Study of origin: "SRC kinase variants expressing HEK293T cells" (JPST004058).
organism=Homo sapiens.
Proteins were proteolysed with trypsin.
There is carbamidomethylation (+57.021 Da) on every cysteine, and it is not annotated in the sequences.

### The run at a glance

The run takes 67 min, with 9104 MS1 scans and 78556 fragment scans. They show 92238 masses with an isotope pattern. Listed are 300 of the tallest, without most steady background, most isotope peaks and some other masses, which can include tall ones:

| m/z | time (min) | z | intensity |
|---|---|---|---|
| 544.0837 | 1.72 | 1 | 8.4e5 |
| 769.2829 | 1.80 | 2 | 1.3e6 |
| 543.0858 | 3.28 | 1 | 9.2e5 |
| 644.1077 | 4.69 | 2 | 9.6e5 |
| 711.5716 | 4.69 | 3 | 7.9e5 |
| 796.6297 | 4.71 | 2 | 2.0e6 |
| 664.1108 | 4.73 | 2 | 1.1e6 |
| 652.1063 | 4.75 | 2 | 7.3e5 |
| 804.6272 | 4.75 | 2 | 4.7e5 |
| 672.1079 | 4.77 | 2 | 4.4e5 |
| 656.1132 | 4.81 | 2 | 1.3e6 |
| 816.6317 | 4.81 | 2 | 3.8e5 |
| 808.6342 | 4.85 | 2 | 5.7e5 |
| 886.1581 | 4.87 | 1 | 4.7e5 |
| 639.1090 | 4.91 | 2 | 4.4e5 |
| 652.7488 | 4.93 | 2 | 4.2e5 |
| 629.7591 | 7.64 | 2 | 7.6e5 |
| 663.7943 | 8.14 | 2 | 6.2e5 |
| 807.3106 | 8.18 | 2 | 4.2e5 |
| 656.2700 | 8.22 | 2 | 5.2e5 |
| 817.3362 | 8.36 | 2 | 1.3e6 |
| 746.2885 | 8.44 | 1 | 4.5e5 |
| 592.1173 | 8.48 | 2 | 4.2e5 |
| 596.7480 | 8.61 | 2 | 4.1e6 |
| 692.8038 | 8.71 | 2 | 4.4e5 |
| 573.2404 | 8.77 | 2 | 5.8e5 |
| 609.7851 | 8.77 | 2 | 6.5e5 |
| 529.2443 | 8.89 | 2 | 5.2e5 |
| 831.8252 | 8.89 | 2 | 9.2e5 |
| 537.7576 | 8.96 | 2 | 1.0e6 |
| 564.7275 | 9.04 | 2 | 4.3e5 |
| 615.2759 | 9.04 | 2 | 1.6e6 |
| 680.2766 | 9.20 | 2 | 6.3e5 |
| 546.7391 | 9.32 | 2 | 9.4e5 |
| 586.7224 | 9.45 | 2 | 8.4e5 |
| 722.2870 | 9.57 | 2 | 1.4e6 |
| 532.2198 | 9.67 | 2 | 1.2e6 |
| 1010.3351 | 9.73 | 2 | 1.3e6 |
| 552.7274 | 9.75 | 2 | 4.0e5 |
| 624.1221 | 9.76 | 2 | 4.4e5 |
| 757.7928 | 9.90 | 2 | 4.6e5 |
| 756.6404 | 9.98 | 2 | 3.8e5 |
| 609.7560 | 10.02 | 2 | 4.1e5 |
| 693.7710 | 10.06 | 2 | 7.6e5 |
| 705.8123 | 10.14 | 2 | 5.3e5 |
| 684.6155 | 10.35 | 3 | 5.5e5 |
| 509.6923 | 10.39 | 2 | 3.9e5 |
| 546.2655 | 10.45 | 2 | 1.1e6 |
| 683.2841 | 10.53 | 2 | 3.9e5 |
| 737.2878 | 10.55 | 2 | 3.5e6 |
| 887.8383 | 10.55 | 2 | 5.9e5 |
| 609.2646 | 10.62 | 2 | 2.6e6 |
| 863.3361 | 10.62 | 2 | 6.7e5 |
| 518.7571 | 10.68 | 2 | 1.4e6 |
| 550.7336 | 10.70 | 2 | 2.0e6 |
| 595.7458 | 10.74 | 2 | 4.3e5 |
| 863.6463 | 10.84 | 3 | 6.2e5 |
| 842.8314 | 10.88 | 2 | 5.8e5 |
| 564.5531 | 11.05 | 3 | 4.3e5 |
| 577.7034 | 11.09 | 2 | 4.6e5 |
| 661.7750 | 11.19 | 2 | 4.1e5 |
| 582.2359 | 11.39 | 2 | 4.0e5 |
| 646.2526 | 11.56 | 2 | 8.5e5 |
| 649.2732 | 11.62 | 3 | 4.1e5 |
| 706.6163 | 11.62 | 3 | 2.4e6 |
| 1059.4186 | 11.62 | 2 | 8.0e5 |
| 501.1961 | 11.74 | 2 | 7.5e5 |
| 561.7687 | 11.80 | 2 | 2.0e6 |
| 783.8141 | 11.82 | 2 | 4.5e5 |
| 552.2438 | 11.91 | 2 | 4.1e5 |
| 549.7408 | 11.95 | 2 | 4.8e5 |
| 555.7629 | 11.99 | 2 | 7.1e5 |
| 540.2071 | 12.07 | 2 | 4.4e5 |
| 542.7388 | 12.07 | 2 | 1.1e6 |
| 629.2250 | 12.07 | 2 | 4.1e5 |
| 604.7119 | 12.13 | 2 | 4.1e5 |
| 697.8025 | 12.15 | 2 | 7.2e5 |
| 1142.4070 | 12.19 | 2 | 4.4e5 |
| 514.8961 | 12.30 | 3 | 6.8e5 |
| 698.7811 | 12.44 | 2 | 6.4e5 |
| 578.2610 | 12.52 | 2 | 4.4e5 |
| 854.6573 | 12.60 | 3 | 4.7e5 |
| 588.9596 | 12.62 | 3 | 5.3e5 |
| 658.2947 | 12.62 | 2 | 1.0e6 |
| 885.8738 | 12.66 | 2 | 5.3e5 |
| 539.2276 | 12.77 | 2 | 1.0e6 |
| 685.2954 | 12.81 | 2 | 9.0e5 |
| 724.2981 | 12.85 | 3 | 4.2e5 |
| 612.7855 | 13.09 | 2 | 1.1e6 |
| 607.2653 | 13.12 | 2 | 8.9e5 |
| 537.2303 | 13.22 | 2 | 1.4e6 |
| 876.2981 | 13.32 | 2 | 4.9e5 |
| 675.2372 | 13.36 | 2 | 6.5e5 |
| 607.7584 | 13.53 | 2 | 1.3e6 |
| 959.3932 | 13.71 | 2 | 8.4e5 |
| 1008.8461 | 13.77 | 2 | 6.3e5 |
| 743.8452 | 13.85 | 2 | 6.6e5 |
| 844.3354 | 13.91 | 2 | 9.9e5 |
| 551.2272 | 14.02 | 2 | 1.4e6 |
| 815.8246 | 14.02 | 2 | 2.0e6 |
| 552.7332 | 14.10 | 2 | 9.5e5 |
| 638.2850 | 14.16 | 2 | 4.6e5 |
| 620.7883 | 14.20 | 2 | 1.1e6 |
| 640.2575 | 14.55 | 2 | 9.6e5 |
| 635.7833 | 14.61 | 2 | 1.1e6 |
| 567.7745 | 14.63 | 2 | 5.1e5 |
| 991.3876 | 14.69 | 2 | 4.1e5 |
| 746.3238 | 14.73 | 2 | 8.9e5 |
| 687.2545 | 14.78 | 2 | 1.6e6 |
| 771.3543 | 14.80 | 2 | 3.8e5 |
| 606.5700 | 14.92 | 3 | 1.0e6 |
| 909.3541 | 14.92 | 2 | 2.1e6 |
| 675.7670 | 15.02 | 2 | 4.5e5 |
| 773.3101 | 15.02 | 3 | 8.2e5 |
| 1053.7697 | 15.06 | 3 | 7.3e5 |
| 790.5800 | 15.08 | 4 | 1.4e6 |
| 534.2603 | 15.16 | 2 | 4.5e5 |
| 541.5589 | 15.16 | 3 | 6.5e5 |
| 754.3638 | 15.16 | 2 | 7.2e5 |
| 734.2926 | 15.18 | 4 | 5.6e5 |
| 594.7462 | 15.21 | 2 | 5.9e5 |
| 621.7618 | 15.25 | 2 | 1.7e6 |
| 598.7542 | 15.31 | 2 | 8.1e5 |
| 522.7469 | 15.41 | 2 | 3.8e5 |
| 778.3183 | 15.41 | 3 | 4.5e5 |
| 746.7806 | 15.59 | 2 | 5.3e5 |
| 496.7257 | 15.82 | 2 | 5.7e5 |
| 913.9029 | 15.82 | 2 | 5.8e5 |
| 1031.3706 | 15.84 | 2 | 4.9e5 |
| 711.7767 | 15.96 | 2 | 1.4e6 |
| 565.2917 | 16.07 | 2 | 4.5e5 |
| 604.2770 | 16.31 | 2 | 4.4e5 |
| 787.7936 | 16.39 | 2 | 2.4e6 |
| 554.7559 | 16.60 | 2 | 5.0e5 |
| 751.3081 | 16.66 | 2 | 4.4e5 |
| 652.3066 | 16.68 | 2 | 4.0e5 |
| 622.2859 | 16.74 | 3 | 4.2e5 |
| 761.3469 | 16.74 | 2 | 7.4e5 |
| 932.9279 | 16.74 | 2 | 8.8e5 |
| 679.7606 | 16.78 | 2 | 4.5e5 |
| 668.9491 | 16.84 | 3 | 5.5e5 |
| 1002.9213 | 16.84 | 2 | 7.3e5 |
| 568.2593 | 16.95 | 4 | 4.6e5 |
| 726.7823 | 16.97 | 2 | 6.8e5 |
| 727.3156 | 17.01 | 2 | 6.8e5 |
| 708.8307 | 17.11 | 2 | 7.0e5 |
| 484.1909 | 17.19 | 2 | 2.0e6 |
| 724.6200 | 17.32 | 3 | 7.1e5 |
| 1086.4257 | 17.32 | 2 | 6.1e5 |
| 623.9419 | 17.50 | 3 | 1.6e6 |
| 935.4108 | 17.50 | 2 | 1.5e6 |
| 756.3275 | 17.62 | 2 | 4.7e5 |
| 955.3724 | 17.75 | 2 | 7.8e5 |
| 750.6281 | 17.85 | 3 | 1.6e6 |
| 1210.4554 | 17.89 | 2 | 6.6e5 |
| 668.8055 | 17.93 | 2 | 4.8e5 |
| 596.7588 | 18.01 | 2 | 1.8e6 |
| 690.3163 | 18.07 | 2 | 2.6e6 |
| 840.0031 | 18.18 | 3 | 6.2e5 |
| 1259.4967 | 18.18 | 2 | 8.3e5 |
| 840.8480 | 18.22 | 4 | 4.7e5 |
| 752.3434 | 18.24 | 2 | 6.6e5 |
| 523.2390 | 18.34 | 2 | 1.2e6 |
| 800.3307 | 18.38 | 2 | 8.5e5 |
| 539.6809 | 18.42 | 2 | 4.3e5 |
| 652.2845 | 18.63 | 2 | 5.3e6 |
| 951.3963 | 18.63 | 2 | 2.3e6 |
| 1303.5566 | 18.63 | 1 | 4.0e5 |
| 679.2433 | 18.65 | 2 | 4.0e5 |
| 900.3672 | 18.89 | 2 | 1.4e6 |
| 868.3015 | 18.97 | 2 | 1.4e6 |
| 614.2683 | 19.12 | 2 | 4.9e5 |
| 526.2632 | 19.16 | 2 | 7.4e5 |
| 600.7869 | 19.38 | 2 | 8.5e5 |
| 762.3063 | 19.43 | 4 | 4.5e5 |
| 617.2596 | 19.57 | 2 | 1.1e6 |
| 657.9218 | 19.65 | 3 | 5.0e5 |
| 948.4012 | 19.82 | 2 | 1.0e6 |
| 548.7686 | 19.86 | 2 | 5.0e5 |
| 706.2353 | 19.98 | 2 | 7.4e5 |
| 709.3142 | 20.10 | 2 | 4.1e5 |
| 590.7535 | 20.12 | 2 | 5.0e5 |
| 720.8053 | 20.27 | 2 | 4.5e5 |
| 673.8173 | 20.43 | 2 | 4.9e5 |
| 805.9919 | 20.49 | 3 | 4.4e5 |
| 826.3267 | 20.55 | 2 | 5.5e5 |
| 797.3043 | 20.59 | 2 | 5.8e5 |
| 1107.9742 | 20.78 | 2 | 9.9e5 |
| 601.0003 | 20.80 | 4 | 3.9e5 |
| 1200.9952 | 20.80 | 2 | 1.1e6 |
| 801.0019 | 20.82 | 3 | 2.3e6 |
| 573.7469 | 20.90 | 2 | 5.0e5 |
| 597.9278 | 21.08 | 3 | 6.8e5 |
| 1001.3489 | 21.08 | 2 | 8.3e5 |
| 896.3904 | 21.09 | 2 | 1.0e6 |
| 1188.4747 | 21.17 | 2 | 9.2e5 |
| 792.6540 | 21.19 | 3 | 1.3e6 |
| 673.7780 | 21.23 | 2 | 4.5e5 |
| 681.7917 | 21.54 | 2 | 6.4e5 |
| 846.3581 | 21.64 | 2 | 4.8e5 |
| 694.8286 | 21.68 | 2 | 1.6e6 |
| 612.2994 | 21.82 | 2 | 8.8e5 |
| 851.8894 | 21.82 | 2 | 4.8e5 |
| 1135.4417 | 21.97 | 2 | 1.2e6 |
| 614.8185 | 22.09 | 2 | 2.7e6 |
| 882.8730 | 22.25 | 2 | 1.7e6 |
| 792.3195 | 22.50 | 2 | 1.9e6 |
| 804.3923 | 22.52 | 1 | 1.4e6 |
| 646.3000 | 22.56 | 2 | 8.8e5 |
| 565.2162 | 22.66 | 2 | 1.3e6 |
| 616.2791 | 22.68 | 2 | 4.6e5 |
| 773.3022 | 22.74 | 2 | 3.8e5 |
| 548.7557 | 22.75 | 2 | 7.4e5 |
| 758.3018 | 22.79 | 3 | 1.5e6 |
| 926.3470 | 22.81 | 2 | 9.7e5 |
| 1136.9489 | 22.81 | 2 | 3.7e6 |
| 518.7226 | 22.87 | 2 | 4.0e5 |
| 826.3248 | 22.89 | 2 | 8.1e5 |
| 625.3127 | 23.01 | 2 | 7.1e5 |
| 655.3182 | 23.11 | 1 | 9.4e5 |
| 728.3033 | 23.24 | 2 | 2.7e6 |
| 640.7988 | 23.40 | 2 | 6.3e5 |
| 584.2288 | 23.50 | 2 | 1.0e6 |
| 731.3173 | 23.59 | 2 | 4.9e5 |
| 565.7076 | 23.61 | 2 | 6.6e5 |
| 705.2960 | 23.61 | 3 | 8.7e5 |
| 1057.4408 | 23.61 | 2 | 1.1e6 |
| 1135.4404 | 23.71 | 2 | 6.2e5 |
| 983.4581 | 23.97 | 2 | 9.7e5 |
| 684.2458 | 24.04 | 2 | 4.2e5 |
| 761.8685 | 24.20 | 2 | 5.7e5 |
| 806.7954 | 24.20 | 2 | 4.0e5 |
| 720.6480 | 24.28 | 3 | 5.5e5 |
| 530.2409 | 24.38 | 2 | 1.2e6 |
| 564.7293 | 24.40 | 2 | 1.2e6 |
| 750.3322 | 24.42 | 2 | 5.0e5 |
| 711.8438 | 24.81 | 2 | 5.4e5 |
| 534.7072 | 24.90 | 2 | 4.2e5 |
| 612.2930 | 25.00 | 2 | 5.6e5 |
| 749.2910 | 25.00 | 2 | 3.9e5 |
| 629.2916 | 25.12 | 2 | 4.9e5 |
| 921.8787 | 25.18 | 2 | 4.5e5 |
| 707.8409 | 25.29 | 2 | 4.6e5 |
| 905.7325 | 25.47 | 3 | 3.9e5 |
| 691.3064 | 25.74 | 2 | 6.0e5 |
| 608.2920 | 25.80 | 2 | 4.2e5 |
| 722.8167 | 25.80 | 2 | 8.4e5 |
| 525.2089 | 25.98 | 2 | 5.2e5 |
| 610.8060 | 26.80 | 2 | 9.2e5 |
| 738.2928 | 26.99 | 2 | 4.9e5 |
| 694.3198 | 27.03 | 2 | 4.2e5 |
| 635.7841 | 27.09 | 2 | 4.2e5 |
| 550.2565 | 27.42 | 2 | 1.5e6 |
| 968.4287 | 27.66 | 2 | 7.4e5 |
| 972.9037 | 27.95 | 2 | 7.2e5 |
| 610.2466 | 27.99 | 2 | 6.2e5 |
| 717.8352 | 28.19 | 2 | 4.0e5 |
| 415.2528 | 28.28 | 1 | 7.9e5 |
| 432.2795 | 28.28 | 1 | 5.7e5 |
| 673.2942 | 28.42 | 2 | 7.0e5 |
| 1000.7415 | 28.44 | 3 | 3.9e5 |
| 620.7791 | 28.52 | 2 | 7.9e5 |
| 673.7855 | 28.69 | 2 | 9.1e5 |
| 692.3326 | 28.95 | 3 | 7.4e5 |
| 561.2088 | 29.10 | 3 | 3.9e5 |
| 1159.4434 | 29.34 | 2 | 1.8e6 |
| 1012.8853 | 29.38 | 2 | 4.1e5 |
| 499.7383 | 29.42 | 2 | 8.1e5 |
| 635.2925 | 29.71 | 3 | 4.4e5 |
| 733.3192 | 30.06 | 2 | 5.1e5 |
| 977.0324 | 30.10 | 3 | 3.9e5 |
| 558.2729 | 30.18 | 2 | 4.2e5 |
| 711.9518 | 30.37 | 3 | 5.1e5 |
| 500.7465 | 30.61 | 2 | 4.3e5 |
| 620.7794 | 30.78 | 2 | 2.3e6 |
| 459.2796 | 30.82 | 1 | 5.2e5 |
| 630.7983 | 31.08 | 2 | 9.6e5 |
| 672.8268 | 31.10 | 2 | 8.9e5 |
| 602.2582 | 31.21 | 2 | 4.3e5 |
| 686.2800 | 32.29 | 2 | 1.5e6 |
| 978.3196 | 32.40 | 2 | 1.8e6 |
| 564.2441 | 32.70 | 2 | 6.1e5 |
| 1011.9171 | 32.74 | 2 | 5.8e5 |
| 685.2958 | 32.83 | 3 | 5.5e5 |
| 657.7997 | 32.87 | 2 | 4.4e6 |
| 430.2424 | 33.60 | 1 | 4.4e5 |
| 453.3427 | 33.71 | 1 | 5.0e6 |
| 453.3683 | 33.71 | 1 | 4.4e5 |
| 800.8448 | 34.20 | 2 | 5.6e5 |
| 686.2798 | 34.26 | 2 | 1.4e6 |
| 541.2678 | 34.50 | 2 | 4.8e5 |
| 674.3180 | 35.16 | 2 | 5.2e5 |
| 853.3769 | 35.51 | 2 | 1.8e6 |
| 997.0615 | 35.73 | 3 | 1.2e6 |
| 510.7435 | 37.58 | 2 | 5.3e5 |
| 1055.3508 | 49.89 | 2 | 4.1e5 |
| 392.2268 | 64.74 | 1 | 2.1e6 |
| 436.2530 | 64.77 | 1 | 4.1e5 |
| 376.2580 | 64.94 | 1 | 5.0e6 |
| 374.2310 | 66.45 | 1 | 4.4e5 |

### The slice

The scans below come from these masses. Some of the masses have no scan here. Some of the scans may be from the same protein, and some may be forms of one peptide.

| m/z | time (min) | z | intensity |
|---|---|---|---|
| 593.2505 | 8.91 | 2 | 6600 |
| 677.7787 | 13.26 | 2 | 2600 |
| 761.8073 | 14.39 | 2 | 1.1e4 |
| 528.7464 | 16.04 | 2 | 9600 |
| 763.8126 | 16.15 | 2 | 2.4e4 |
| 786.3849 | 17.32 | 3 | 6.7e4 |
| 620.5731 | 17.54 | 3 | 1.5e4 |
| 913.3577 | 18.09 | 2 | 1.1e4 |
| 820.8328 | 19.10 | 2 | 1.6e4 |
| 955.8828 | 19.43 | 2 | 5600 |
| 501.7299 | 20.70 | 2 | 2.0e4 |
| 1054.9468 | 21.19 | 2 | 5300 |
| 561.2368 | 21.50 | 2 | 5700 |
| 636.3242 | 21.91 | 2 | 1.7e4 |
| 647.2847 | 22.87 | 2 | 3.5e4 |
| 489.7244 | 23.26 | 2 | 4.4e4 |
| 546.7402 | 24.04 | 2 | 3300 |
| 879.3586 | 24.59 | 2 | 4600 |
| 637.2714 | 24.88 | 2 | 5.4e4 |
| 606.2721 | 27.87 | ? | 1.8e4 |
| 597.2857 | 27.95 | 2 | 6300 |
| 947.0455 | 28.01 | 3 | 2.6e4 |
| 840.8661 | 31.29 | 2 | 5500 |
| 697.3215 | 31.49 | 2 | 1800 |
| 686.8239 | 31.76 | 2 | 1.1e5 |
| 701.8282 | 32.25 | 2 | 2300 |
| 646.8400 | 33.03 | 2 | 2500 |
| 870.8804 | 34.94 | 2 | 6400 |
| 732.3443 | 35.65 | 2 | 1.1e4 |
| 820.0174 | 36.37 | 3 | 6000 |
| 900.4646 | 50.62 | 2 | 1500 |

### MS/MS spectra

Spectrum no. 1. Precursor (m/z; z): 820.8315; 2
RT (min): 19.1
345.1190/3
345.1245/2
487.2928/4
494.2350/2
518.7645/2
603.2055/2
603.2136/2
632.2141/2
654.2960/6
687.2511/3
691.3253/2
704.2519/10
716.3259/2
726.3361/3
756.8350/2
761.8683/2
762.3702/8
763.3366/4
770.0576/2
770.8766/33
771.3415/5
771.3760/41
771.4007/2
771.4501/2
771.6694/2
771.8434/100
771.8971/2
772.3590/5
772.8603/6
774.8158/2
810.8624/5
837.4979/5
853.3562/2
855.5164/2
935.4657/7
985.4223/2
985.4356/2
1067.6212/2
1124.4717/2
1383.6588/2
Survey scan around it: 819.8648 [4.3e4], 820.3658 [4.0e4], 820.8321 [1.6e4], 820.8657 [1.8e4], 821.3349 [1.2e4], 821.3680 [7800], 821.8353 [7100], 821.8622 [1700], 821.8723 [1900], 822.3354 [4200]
Marked peaks:
853.3562,y7
716.3259,y12²⁺
632.2141,b4
771.8434,prec-H3PO4²⁺
Peptide: [+42.0106]-S[+79.9663]RHEGVSCDACLK
How sure: 0.90

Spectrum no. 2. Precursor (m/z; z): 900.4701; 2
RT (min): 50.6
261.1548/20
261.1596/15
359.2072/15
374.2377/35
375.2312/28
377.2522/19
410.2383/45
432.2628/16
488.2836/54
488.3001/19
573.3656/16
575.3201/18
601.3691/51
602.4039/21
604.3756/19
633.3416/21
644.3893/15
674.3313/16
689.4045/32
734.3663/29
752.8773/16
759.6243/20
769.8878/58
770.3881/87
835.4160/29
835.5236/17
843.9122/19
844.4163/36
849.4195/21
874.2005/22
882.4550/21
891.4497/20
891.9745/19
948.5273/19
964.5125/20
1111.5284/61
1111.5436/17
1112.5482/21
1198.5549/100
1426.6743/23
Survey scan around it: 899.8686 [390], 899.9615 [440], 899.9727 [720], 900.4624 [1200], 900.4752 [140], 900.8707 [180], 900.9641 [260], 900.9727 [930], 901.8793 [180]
Marked peaks:
375.2312,y3
734.3663,y6
835.4160,y7
1111.5284,y9
1198.5549,y10
769.8878,y14²⁺
261.1596,b2
488.2836,b5
601.3691,b6
964.5125,b9
891.4497,prec-NH3²⁺
770.3881,y14²⁺ iso1
Peptide: LFIGGLSFETTEESLR picked at isotope +1
How sure: 0.90

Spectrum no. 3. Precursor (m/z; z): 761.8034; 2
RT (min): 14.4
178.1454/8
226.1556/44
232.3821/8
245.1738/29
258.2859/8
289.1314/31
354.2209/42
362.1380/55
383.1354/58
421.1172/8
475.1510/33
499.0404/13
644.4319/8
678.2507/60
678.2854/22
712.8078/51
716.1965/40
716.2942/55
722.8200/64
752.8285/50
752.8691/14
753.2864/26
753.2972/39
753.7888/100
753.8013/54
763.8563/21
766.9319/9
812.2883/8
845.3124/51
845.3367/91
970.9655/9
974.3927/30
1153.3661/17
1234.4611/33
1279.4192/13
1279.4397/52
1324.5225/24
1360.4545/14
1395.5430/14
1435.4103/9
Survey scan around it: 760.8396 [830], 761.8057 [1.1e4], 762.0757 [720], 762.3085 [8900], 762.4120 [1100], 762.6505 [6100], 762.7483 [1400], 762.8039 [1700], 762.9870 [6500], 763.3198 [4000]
Marked peaks:
845.3367,y6
974.3927,y7
1234.4611,y9
289.1314,b2
678.2507,b5
1279.4397,b9
226.1556,y2-H2O
712.8078,prec-H3PO4²⁺
753.2864,prec-NH3²⁺
362.1380,int MET
421.1172,int CEM
Peptide: KCEMETEY[+79.9663]QPK
How sure: 0.90

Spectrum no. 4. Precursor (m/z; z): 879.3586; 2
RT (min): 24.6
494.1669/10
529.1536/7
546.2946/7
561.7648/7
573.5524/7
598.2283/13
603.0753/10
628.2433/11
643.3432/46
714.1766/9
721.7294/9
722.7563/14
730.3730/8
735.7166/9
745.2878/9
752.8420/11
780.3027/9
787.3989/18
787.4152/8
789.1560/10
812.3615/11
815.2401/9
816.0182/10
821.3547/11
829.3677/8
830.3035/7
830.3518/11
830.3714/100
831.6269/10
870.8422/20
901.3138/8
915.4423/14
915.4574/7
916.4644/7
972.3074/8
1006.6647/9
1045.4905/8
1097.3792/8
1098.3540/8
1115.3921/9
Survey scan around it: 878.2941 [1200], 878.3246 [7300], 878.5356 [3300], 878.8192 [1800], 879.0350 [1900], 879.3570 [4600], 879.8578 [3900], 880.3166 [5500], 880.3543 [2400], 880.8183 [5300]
Marked peaks:
546.2946,y4
643.3432,y5
730.3730,y6
787.3989,y7
915.4574,y8
1115.3921,b10
745.2878,b7-H3PO4
1097.3792,b10-H2O
1098.3540,b10-NH3
830.3714,prec-H3PO4²⁺
870.8422,prec-NH3²⁺
916.4644,y8 iso1
Peptide: S[+79.9663]SLCGEEQGSPEELR
How sure: 0.50
Alternatives: SS[+79.9663]LCGEEQGSPEELR - 0.40

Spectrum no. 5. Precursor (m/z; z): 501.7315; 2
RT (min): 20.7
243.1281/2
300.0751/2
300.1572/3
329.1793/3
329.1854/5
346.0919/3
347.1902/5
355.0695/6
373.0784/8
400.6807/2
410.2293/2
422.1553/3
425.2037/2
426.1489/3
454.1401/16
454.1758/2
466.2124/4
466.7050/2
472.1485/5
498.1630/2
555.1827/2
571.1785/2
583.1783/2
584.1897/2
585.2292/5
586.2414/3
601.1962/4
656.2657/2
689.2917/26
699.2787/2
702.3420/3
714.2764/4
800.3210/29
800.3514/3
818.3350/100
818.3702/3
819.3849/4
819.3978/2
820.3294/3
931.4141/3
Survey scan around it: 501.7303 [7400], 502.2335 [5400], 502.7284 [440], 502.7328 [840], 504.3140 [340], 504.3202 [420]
Marked peaks:
347.1902,y3
689.2917,y5
818.3350,y6
931.4141,y7
466.2124,y7²⁺
656.2657,b5
329.1793,y3-H2O
800.3210,y6-H2O
300.1572,int VEA
355.0695,int EY[+79.9663]-H2O
373.0784,int EY[+79.9663]
454.1401,int EY[+79.9663]V-H2O
472.1485,int EY[+79.9663]V
585.2292,int LEY[+79.9663]V
Peptide: ALEY[+79.9663]VEAK
How sure: 0.99

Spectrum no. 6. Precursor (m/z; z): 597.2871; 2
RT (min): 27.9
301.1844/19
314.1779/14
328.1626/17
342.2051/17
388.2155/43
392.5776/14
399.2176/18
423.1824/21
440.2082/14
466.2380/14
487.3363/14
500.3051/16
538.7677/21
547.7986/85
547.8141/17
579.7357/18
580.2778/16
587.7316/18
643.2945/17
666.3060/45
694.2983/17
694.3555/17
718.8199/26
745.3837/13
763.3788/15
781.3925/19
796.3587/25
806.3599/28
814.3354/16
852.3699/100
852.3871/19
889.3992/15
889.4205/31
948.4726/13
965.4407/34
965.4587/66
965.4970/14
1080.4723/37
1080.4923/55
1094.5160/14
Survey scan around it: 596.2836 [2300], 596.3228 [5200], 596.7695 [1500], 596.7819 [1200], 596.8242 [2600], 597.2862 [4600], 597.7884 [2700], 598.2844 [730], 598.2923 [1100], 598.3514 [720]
Marked peaks:
388.2155,y4
666.3060,y6
852.3699,y8
965.4587,y9
1080.4923,y10
342.2051,b3
399.2176,b4
643.2945,b6
806.3599,b7
Peptide: LDLGEDYPSGK
How sure: 0.99

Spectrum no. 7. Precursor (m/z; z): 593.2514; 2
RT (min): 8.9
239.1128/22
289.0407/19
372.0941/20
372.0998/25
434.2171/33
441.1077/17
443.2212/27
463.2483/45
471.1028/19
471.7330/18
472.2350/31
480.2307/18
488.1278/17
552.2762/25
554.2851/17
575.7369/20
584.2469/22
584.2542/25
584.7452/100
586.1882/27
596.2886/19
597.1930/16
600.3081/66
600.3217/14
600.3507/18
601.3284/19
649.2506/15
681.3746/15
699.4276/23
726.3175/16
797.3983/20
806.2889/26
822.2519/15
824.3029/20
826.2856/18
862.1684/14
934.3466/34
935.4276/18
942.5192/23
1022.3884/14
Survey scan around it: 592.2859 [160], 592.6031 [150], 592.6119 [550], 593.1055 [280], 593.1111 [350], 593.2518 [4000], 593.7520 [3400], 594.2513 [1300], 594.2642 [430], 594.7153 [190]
Marked peaks:
463.2483,y4
600.3081,y5
443.2212,y8²⁺
471.7330,y9²⁺
372.0941,b3
586.1882,b5
434.2171,y8-H2O²⁺
806.2889,b7-H2O
934.3466,b8-H2O
584.2469,prec-H2O²⁺
239.1128,int HT
Peptide: Y[+79.9663]GADVHTQSK
How sure: 0.99

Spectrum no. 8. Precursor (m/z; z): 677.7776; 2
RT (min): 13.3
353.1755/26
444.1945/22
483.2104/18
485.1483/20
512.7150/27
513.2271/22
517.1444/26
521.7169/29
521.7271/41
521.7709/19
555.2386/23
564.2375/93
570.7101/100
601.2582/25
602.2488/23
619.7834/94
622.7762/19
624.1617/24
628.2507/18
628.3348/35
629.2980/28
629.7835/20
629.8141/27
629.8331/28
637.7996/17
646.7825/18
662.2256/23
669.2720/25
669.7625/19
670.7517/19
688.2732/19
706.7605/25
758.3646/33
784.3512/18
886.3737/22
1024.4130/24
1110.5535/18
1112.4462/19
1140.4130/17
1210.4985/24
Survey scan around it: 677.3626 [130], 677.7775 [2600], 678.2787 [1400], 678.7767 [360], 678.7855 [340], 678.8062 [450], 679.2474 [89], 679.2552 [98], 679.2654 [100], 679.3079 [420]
Marked peaks:
601.2582,y4
688.2732,y5
886.3737,y7
1140.4130,y9
570.7101,y9²⁺
521.7271,y9-H3PO4²⁺
669.2720,prec-NH3²⁺
Peptide: TISS[+79.9663]PTSCEHR
How sure: 0.65
Alternatives: TIS[+79.9663]SPTSCEHR - 0.25

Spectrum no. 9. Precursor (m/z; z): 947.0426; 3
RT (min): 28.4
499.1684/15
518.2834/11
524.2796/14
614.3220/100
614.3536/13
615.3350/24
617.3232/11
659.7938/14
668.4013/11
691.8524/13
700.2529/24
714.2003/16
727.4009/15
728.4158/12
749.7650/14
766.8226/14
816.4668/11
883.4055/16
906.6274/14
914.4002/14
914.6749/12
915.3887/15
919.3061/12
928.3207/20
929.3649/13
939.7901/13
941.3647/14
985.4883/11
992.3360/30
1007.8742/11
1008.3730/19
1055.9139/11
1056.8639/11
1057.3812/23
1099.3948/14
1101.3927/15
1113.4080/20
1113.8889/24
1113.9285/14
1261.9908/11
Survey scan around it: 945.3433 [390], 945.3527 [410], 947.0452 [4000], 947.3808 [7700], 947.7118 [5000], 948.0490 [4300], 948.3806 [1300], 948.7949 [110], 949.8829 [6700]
Marked peaks:
614.3220,y5
727.4009,y6
985.4883,y8
992.3360,b16²⁺
1056.8639,b17²⁺
1113.4080,b18²⁺
700.2529,b12-H3PO4²⁺
919.3061,b15-NH3²⁺
1007.8742,b17-H3PO4²⁺
914.4002,prec-H3PO4³⁺
941.3647,prec-NH3³⁺
1008.3730,b17-H3PO4²⁺ iso1
Peptide: S[+79.9663]QTTTERDS[+79.9663]DTDVEEEELPVENR
How sure: 0.10
Alternatives: SQTT[+79.9663]TERDS[+79.9663]DTDVEEEELPVENR - 0.05; SQTTTERDS[+79.9663]DT[+79.9663]DVEEEELPVENR - 0.05; SQTTT[+79.9663]ERDS[+79.9663]DTDVEEEELPVENR - 0.05

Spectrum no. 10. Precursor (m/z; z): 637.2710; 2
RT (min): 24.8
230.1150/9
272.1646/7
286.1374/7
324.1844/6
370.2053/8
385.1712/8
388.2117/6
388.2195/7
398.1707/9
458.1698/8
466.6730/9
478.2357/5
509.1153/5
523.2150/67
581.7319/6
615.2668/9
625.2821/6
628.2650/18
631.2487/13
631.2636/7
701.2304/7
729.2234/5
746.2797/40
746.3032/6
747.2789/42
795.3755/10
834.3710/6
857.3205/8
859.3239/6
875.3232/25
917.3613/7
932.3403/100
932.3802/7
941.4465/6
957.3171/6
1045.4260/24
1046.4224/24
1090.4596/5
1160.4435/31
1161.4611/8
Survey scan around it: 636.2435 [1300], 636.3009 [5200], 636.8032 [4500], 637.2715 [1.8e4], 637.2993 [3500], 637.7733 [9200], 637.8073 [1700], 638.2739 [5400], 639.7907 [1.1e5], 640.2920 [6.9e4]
Relative to scan 6, the neutral mass is about 79.97 Da heavier. Shared peaks include scan 6's y4. Moved by the same mass: scan 6's y6 to 746.2797, y8 to 932.3403, y9 to 1045.4260, y10 to 1160.4435.
Marked peaks:
388.2195,y4
631.2487,y5
746.2797,y6
875.3232,y7
932.3403,y8
466.6730,y8²⁺
1045.4260,y9
523.2150,y9²⁺
1160.4435,y10
370.2053,y4-H2O
625.2821,b6-H2O
628.2650,prec-H2O²⁺
286.1374,int DLG
1046.4224,y9 iso1
Peptide: LDLGEDY[+79.9663]PSGK
How sure: 0.99

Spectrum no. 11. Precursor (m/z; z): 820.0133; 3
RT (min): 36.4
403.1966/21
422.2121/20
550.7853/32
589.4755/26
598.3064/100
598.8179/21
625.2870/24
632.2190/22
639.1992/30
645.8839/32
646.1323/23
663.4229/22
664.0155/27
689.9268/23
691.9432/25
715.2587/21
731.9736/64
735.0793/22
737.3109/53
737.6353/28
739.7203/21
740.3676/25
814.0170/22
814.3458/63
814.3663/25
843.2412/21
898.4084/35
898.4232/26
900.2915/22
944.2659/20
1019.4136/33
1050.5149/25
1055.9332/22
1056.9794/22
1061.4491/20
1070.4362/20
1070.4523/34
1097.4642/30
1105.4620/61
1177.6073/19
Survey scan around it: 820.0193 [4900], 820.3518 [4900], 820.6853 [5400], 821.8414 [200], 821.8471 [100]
Marked peaks:
898.4232,y8
598.3064,y11²⁺
1019.4136,y17²⁺
1105.4620,y19²⁺
737.3109,y19³⁺
1177.6073,y11-H2O
1061.4491,y18-NH3²⁺
403.1966,b4-H2O
814.0170,prec-H2O³⁺
814.3458,prec-NH3³⁺
Peptide: TFATY[+79.9663]GY[+79.9663]ALDPSLDNHQVSAK
How sure: 0.55

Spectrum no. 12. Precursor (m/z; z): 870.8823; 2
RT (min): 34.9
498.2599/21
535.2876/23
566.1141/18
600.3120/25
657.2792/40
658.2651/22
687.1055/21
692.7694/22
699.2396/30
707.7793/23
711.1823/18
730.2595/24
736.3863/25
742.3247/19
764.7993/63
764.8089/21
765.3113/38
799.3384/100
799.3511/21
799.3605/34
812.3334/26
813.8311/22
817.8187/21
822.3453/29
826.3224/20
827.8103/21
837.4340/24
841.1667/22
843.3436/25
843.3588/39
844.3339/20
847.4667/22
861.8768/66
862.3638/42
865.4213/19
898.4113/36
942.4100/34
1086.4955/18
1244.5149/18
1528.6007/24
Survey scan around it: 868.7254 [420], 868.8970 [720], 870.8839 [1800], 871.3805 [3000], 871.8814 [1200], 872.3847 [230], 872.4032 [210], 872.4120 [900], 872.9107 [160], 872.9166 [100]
Marked peaks:
498.2599,y4
742.3247,y6
799.3511,y7
898.4113,y8
707.7793,y11²⁺
1528.6007,y12
764.7993,y12²⁺
843.3436,b6
942.4100,b7
812.3334,y13-H2O²⁺
826.3224,b6-NH3
861.8768,prec-H2O²⁺
862.3638,prec-NH3²⁺
Peptide: VLNSY[+79.9663]WVGEDSTYK
How sure: 0.70
Alternatives: VLNS[+79.9663]YWVGEDSTYK - 0.15

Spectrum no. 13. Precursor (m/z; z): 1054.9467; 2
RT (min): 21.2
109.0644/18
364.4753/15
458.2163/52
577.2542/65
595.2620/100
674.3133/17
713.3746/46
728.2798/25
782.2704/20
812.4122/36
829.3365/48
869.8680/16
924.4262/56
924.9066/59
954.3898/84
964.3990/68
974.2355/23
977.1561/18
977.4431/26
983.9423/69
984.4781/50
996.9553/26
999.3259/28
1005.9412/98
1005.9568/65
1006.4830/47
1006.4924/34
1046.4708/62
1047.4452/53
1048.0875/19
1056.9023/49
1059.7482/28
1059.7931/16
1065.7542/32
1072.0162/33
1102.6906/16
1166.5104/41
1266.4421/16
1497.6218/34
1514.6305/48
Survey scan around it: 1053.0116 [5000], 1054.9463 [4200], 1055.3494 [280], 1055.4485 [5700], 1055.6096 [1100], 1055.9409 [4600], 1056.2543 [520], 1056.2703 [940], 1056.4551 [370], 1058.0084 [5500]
Marked peaks:
728.2798,y6
829.3365,y7
1514.6305,y14
595.2620,b5
1497.6218,y14-NH3
577.2542,b5-H2O
1005.9568,prec-H3PO4²⁺
Peptide: TCPVHESPSGIDTSETS[+79.9663]PK
How sure: 0.40
Alternatives: TCPVHESPSGIDTSET[+79.9663]SPK - 0.10

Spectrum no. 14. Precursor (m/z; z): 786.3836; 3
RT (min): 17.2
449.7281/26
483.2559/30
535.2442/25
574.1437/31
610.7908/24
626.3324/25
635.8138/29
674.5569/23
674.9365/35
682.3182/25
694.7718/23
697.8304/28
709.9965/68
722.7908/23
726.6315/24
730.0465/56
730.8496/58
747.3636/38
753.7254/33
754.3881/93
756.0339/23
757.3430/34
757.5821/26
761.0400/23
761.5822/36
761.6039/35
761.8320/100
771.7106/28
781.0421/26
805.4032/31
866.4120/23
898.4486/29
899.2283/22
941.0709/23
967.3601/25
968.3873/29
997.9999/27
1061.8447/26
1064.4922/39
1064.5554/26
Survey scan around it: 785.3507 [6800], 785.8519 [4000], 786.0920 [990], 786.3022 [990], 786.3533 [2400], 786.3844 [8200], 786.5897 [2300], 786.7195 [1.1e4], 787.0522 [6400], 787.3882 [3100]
Marked peaks:
898.4486,y8
449.7281,y8²⁺
626.3324,y11²⁺
1064.4922,y20²⁺
753.7254,prec-H3PO4³⁺
Peptide: TKPTQAAGPSS[+79.9663]PQKPPTPEETK
How sure: 0.40
Alternatives: TKPTQAAGPS[+79.9663]SPQKPPTPEETK - 0.15

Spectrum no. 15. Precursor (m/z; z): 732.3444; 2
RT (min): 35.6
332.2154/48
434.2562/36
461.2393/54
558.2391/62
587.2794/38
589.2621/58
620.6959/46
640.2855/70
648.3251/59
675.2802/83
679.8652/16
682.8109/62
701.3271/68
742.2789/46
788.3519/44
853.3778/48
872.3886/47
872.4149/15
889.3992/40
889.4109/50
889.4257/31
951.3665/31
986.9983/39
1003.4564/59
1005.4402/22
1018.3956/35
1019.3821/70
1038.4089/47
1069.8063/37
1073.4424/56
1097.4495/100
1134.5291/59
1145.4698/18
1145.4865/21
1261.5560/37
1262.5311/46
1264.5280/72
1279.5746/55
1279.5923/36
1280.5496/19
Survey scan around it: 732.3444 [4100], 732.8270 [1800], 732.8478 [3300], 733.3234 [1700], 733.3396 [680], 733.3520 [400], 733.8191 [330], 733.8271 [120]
Marked peaks:
675.2802,y5
788.3519,y6
889.4109,y7
1003.4564,y8
1279.5746,y10
640.2855,y10²⁺
461.2393,b4
872.3886,y7-NH3
558.2391,y9-NH3²⁺
1261.5560,y10-H2O
1262.5311,y10-NH3
Peptide: AIFENTLSTY[+79.9663]PK
How sure: 0.90

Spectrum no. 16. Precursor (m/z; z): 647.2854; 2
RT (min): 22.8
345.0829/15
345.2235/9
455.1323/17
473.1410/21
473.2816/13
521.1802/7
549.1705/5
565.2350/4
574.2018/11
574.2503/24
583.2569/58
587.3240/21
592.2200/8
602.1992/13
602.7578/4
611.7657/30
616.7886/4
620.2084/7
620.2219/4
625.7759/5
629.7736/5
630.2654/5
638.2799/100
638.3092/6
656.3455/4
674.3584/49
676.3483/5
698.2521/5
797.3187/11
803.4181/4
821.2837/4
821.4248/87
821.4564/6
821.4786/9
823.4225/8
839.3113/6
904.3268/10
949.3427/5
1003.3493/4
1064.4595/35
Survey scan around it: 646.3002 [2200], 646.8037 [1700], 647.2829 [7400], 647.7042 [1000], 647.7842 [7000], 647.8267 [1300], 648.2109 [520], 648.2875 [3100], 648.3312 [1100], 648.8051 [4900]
Marked peaks:
345.2235,y3
473.2816,y4
587.3240,y5
674.3584,y6
821.4248,y7
1064.4595,y8
583.2569,y9²⁺
611.7657,y10²⁺
473.1410,b4
620.2084,b5
821.2837,b7
949.3427,b8
656.3455,y6-H2O
803.4181,y7-H2O
574.2503,y9-H2O²⁺
602.7578,y10-H2O²⁺
455.1323,b4-H2O
602.1992,b5-H2O
1003.3493,b9-NH3
638.2799,prec-H2O²⁺
345.0829,int TY[+79.9663]
549.1705,int GTY[+79.9663]F
Peptide: AGTY[+79.9663]FSNQAVR
How sure: 0.99

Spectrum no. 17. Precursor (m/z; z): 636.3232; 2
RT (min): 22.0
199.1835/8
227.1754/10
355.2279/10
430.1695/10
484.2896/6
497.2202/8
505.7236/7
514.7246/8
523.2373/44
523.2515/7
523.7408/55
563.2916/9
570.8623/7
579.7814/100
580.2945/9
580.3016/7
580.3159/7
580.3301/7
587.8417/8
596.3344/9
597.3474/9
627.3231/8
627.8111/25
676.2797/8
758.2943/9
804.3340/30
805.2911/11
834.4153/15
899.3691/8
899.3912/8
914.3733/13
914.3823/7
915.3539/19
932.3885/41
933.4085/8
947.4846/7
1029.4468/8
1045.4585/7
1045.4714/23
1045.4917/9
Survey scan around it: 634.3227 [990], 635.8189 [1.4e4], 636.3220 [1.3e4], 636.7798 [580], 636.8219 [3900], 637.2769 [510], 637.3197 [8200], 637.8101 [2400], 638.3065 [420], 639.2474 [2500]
Marked peaks:
804.3340,y5
932.3885,y6
1045.4714,y7
523.2373,y7²⁺
579.7814,y8²⁺
227.1754,b2
914.3733,y6-H2O
915.3539,y6-NH3
514.7246,y7-NH3²⁺
580.3301,b5-NH3
199.1835,a2
627.3231,prec-H2O²⁺
627.8111,prec-NH3²⁺
523.7408,y7²⁺ iso1
Peptide: ILIQERY[+79.9663]EK
How sure: 0.99

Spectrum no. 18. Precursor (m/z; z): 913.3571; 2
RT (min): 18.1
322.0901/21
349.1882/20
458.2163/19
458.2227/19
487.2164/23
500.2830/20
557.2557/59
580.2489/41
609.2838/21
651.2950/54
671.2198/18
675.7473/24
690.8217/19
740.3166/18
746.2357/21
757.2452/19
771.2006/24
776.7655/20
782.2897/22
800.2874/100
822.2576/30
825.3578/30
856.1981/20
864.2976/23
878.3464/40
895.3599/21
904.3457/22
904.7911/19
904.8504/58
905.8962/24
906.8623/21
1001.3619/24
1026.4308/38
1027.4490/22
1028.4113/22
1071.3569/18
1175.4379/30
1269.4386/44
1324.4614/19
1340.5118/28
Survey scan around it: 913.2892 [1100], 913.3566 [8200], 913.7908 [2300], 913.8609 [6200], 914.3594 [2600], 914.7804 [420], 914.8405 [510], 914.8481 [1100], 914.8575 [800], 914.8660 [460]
Marked peaks:
349.1882,y3
580.2489,y5
651.2950,y6
825.3578,y8
1026.4308,y10
1269.4386,y11
1340.5118,y12
557.2557,b6
800.2874,b7
1001.3619,b9
1175.4379,b11
895.3599,y9-NH3
782.2897,b7-H2O
1071.3569,b10-NH3
904.3457,prec-H2O²⁺
904.8504,prec-NH3²⁺
Peptide: AGDELAY[+79.9663]NSSSACASSR
How sure: 0.90

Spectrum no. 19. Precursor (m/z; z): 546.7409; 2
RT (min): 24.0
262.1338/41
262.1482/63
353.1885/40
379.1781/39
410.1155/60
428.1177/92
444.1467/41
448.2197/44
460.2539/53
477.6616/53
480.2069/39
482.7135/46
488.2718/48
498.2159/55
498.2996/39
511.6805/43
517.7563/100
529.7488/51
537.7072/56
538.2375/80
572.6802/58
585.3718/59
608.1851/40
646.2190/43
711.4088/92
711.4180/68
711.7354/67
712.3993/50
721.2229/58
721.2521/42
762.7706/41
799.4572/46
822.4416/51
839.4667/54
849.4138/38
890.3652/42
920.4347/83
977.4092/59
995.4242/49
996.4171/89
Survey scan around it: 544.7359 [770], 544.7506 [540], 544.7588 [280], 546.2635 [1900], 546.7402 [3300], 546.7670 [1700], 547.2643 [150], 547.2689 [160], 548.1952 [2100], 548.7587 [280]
Marked peaks:
995.4242,y9
498.2159,y9²⁺
428.1177,b3
646.2190,b5
890.3652,y8-H2O
977.4092,y9-H2O
410.1155,b3-H2O
538.2375,prec-NH3²⁺
Peptide: PSY[+79.9663]AFGSVGK
How sure: 0.30

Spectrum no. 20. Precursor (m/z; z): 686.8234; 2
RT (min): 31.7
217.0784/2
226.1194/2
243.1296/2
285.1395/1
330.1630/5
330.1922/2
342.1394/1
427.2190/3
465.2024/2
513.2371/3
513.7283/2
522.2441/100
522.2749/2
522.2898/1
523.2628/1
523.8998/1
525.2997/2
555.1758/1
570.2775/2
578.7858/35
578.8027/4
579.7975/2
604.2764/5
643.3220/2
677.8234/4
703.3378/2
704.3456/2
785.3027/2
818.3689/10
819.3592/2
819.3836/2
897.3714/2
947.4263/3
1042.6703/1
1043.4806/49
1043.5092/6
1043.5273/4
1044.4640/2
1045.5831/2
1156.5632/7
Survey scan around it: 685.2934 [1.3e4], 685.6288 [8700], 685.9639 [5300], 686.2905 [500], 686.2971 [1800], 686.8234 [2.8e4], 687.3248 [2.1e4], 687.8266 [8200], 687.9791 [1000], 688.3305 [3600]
Marked peaks:
604.2764,y4
703.3378,y5
818.3689,y6
1043.4806,y8
522.2441,y8²⁺
1156.5632,y9
578.7858,y9²⁺
330.1630,b3
427.2190,b4
465.2024,y7-NH3²⁺
513.2371,y8-H2O²⁺
513.7283,y8-NH3²⁺
570.2775,y9-NH3²⁺
677.8234,prec-H2O²⁺
226.1194,int PQ
Peptide: SELPQDVY[+79.9663]TIK
How sure: 0.98

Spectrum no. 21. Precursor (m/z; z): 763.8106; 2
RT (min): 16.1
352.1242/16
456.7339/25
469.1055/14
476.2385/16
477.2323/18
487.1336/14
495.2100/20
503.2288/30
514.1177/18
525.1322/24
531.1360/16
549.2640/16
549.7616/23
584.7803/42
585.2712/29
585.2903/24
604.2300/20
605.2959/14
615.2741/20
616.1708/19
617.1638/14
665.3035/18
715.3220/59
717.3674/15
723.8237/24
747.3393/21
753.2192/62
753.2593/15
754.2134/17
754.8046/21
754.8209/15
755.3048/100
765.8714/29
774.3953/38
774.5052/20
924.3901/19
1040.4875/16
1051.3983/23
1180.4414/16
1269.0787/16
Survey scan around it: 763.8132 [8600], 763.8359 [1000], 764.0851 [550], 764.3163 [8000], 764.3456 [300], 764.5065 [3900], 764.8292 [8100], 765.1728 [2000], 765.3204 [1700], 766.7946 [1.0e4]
Marked peaks:
476.2385,y4
717.3674,y6
774.3953,y7
1040.4875,y9
549.2640,y10²⁺
584.7803,y11²⁺
616.1708,b5
753.2192,b6
1051.3983,b9
1180.4414,b10
469.1055,b4-H2O
754.8046,prec-H2O²⁺
755.3048,prec-NH3²⁺
Peptide: Y[+79.9663]DAGEHGLQEAEK
How sure: 0.99

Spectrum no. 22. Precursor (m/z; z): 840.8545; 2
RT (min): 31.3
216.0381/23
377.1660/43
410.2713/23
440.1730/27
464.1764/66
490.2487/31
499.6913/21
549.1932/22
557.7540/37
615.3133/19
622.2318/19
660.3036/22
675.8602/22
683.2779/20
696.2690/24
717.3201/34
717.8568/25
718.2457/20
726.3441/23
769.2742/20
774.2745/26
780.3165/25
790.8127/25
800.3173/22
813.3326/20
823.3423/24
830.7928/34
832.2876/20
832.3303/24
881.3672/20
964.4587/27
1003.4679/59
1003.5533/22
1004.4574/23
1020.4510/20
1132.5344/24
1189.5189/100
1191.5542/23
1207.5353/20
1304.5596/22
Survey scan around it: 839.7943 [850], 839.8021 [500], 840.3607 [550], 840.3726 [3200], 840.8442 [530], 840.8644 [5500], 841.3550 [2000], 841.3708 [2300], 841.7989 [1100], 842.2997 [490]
Marked peaks:
377.1660,y3
490.2487,y4
1003.4679,y10
1189.5189,y12
549.1932,b5
557.7540,y11-H2O²⁺
832.3303,prec-NH3²⁺
Peptide: DDNFGEGNDGGILDDK
How sure: 0.90

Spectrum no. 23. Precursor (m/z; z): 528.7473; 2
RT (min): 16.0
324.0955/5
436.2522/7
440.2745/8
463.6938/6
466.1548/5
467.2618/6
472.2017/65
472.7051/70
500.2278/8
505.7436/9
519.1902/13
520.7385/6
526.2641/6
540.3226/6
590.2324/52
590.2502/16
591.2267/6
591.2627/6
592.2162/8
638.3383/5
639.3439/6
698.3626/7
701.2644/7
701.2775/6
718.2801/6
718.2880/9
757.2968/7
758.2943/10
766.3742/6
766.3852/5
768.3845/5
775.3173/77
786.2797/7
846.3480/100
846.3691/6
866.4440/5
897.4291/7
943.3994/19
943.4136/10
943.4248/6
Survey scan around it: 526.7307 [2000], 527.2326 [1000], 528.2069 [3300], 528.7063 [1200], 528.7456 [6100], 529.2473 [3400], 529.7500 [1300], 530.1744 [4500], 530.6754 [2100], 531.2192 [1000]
Marked peaks:
519.1902,y3
590.2324,y4
718.2880,y5
775.3173,y6
846.3480,y7
943.3994,y8
472.2017,y8²⁺
467.2618,b5
639.3439,b7
701.2644,y5-NH3
757.2968,y6-H2O
758.2943,y6-NH3
463.6938,y8-NH3²⁺
526.2641,int PAGQAT
472.7051,y8²⁺ iso1
Peptide: LPAGQATY[+79.9663]R
How sure: 0.99

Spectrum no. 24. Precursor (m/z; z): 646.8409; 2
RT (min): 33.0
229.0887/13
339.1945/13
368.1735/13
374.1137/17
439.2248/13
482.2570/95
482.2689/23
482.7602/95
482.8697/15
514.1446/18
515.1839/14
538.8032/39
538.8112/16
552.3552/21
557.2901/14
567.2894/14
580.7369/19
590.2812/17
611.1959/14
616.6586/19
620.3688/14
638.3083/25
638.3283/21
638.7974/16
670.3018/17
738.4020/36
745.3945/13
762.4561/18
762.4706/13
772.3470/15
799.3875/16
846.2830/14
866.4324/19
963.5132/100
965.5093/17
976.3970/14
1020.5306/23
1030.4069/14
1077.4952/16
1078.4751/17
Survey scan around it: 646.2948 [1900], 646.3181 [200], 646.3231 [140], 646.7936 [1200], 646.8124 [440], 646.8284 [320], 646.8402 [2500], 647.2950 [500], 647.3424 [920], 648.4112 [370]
Compared with scan 20, the neutral mass is about 79.96 Da lighter. Moved by the same mass, divided by the ion's charge: scan 20's y6 to 738.4020, y8 to 963.5132, y8²⁺ to 482.2570, y9²⁺ to 538.8032.
Marked peaks:
738.4020,y6
963.5132,y8
482.2570,y8²⁺
538.8032,y9²⁺
670.3018,b6
638.3283,prec-NH3²⁺
482.7602,y8²⁺ iso1
Peptide: SELPQDVYTIK
How sure: 0.90

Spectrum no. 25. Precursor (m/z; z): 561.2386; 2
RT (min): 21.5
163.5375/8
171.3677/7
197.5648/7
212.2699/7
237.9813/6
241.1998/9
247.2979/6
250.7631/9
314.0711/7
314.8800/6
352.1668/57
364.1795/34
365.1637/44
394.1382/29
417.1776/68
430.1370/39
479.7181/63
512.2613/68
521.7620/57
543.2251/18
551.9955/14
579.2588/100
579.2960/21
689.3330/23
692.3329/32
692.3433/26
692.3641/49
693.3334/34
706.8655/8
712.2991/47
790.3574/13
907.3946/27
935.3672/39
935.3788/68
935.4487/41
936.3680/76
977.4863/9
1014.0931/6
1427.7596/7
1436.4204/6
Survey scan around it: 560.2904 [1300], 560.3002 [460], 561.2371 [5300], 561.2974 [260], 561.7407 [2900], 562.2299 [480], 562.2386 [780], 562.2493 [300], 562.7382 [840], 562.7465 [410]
Marked peaks:
579.2588,y6
692.3433,y7
935.3672,y8
430.1370,b3
543.2251,b4
Peptide: SVY[+79.9663]LGTGCGK
How sure: 0.90

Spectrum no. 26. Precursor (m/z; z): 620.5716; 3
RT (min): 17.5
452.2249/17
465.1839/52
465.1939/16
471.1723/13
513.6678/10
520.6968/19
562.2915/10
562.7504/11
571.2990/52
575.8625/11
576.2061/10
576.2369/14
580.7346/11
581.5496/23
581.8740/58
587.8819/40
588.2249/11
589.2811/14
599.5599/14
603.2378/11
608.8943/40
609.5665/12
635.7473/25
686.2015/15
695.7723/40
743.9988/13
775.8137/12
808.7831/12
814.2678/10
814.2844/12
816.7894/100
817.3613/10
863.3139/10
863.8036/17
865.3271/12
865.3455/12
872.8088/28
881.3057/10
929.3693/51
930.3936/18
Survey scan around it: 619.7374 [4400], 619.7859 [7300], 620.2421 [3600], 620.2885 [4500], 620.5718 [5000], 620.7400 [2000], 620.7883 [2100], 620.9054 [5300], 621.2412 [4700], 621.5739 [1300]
Marked peaks:
452.2249,y3
589.2811,y4
929.3693,y6
465.1839,y6²⁺
816.7894,y11²⁺
471.1723,b3
520.6968,y7-H2O²⁺
635.7473,y9-H2O²⁺
Peptide: VQY[+79.9663]TETEPY[+79.9663]HNYR
How sure: 0.55
Alternatives: VQYTET[+79.9663]EPY[+79.9663]HNYR - 0.30

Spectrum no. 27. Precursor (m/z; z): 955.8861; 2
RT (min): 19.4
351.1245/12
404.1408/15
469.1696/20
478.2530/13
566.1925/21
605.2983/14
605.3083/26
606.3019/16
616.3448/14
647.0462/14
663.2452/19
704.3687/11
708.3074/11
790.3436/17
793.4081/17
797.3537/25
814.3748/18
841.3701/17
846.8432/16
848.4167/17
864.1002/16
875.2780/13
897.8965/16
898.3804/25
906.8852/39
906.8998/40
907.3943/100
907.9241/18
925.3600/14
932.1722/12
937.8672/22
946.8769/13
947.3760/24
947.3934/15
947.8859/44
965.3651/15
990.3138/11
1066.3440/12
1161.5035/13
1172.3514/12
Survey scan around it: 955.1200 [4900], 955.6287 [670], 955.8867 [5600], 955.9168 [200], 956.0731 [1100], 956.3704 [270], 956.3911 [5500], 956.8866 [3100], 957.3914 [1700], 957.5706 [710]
Marked peaks:
605.2983,y5
704.3687,y6
848.4167,y8
846.8432,y15²⁺
875.2780,b7
841.3701,y16-H3PO4²⁺
566.1925,b5-H3PO4
663.2452,b6-H3PO4
965.3651,b9-H3PO4
906.8998,prec-H3PO4²⁺
946.8769,prec-H2O²⁺
947.3760,prec-NH3²⁺
947.8859,prec-NH3²⁺ iso1
Peptide: MSDYS[+79.9663]PNSTGSVQNTSR
How sure: 0.75
Alternatives: MSDYSPNS[+79.9663]TGSVQNTSR - 0.10; MSDYSPNST[+79.9663]GSVQNTSR - 0.05

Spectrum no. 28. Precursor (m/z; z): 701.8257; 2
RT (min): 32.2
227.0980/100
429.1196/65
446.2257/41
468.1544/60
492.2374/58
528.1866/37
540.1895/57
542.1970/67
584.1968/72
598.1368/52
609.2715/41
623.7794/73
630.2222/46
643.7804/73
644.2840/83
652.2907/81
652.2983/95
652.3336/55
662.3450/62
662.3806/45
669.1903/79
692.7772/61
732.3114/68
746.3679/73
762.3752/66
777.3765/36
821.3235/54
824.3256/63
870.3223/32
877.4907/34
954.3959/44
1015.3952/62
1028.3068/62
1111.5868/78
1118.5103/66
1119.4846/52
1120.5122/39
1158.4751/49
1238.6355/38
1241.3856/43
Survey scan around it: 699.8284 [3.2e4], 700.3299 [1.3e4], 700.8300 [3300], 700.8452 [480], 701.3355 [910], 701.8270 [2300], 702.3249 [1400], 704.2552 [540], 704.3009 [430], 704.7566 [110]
Marked peaks:
762.3752,y6
1118.5103,y8
623.7794,y9²⁺
652.2907,y10²⁺
528.1866,b4
643.7804,y10-NH3²⁺
644.2840,y10-NH3²⁺ iso1
Peptide: VGQY[+79.9663]LNCIVEK
How sure: 0.99

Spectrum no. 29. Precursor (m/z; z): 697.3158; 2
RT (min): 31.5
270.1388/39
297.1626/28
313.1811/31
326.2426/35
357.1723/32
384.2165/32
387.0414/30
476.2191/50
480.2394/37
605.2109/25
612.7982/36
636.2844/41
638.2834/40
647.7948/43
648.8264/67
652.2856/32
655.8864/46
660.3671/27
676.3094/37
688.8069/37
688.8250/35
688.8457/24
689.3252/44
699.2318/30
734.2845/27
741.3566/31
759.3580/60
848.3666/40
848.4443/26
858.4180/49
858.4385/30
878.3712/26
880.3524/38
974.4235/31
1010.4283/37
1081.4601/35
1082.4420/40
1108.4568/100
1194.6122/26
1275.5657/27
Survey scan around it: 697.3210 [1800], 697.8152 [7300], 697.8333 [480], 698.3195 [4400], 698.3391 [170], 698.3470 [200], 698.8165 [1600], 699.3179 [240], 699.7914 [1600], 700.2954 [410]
Marked peaks:
734.2845,y5
1010.4283,y7
1081.4601,y8
313.1811,b3
384.2165,b4
660.3671,b6
688.8069,prec-NH3²⁺
Peptide: QALAYLEQSY[+79.9663]K
How sure: 0.75

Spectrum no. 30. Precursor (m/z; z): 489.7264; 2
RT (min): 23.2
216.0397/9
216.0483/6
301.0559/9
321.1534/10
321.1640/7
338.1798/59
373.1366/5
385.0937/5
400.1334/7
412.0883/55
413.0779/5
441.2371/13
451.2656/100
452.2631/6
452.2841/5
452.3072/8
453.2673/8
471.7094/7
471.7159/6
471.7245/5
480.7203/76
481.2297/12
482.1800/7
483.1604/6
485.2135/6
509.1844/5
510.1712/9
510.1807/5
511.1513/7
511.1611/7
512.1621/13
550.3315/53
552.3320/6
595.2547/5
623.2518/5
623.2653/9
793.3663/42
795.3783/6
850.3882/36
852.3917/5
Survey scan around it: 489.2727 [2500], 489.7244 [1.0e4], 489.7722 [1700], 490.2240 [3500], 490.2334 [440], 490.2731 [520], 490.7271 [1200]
Marked peaks:
338.1798,y2
451.2656,y3
550.3315,y4
793.3663,y5
850.3882,y6
321.1534,y2-NH3
412.0883,b3-NH3
510.1712,b4-H2O
511.1611,b4-NH3
623.2653,b5-H2O
480.7203,prec-H2O²⁺
301.0559,int GY[+79.9663]
216.0397,imm Y(ph)
Peptide: QGY[+79.9663]VIYR
How sure: 0.99

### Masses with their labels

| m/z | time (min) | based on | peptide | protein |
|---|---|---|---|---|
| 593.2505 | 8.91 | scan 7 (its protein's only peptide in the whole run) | Y[+79.9663]GADVHTQSK | GABPB1 (rests on one peptide) |
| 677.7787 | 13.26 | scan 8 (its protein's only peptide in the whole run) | TISS[+79.9663]PTSCEHR (site uncertain) | SPRED2 (rests on one peptide) |
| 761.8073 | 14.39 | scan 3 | KCEMETEY[+79.9663]QPK | PABIR1 |
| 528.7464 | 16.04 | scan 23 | LPAGQATY[+79.9663]R | KAT14 |
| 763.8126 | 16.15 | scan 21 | Y[+79.9663]DAGEHGLQEAEK | USP7 |
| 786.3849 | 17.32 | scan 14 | TKPTQAAGPSS[+79.9663]PQKPPTPEETK (only a guess) | XRCC1, if the peptide is right |
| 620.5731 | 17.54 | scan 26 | VQY[+79.9663]TETEPY[+79.9663]HNYR (site uncertain) | ZC3H18 |
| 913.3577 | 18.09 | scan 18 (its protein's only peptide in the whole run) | AGDELAY[+79.9663]NSSSACASSR | CACUL1 (rests on one peptide) |
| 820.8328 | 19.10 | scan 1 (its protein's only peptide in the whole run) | [+42.0106]-S[+79.9663]RHEGVSCDACLK | KCMF1 (rests on one peptide) |
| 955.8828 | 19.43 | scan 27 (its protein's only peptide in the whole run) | MSDYS[+79.9663]PNSTGSVQNTSR (site uncertain) | TATDN2 (rests on one peptide) |
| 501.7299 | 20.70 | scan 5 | ALEY[+79.9663]VEAK | PDCD11 |
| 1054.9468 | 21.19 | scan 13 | TCPVHESPSGIDTSETS[+79.9663]PK (only a guess) | GON4L, if the peptide is right |
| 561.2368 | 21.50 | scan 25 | SVY[+79.9663]LGTGCGK | CDKN2AIP |
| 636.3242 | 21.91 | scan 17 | ILIQERY[+79.9663]EK | SF3A1 |
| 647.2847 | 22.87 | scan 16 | AGTY[+79.9663]FSNQAVR | PDCD11 |
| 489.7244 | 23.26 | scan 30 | QGY[+79.9663]VIYR | RPL15 |
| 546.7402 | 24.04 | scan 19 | PSY[+79.9663]AFGSVGK (only a guess) | FKBP4, if the peptide is right |
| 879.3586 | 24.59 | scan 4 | S[+79.9663]SLCGEEQGSPEELR (site uncertain) | KIF7 |
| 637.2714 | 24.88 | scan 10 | LDLGEDY[+79.9663]PSGK | DHX15 |
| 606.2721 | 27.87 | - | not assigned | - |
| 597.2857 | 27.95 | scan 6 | LDLGEDYPSGK | DHX15 |
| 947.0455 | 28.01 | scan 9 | S[+79.9663]QTTTERDS[+79.9663]DTDVEEEELPVENR (only a guess) | MDC1, if the peptide is right |
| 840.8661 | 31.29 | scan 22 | DDNFGEGNDGGILDDK | RAD21 |
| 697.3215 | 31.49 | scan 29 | QALAYLEQSY[+79.9663]K (uncertain) | NUP93, if the peptide is right |
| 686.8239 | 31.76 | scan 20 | SELPQDVY[+79.9663]TIK | PPP2R5D |
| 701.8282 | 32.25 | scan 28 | VGQY[+79.9663]LNCIVEK | PDCD11 |
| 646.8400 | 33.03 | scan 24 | SELPQDVYTIK | PPP2R5D |
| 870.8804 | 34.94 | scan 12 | VLNSY[+79.9663]WVGEDSTYK (site uncertain) | RPL15 |
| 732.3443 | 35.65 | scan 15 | AIFENTLSTY[+79.9663]PK | PDCD11 |
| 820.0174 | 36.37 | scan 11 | TFATY[+79.9663]GY[+79.9663]ALDPSLDNHQVSAK (uncertain) | CDC40, if the peptide is right |
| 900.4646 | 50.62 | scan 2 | LFIGGLSFETTEESLR picked at isotope +1 | HNRNPA2B1 |

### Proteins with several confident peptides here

- Scans 5, 15, 16 and 28: 4 peptides of Protein RRP5 homolog (PDCD11, Q14690). These scans cover residues 235-245, 318-328, 1782-1793 and 1858-1865 of its 1871 residues.
- Scans 12 and 30: 2 peptides of Large ribosomal subunit protein eL15 (RPL15, P61313). These scans cover residues 57-63 and 115-128 of its 204 residues.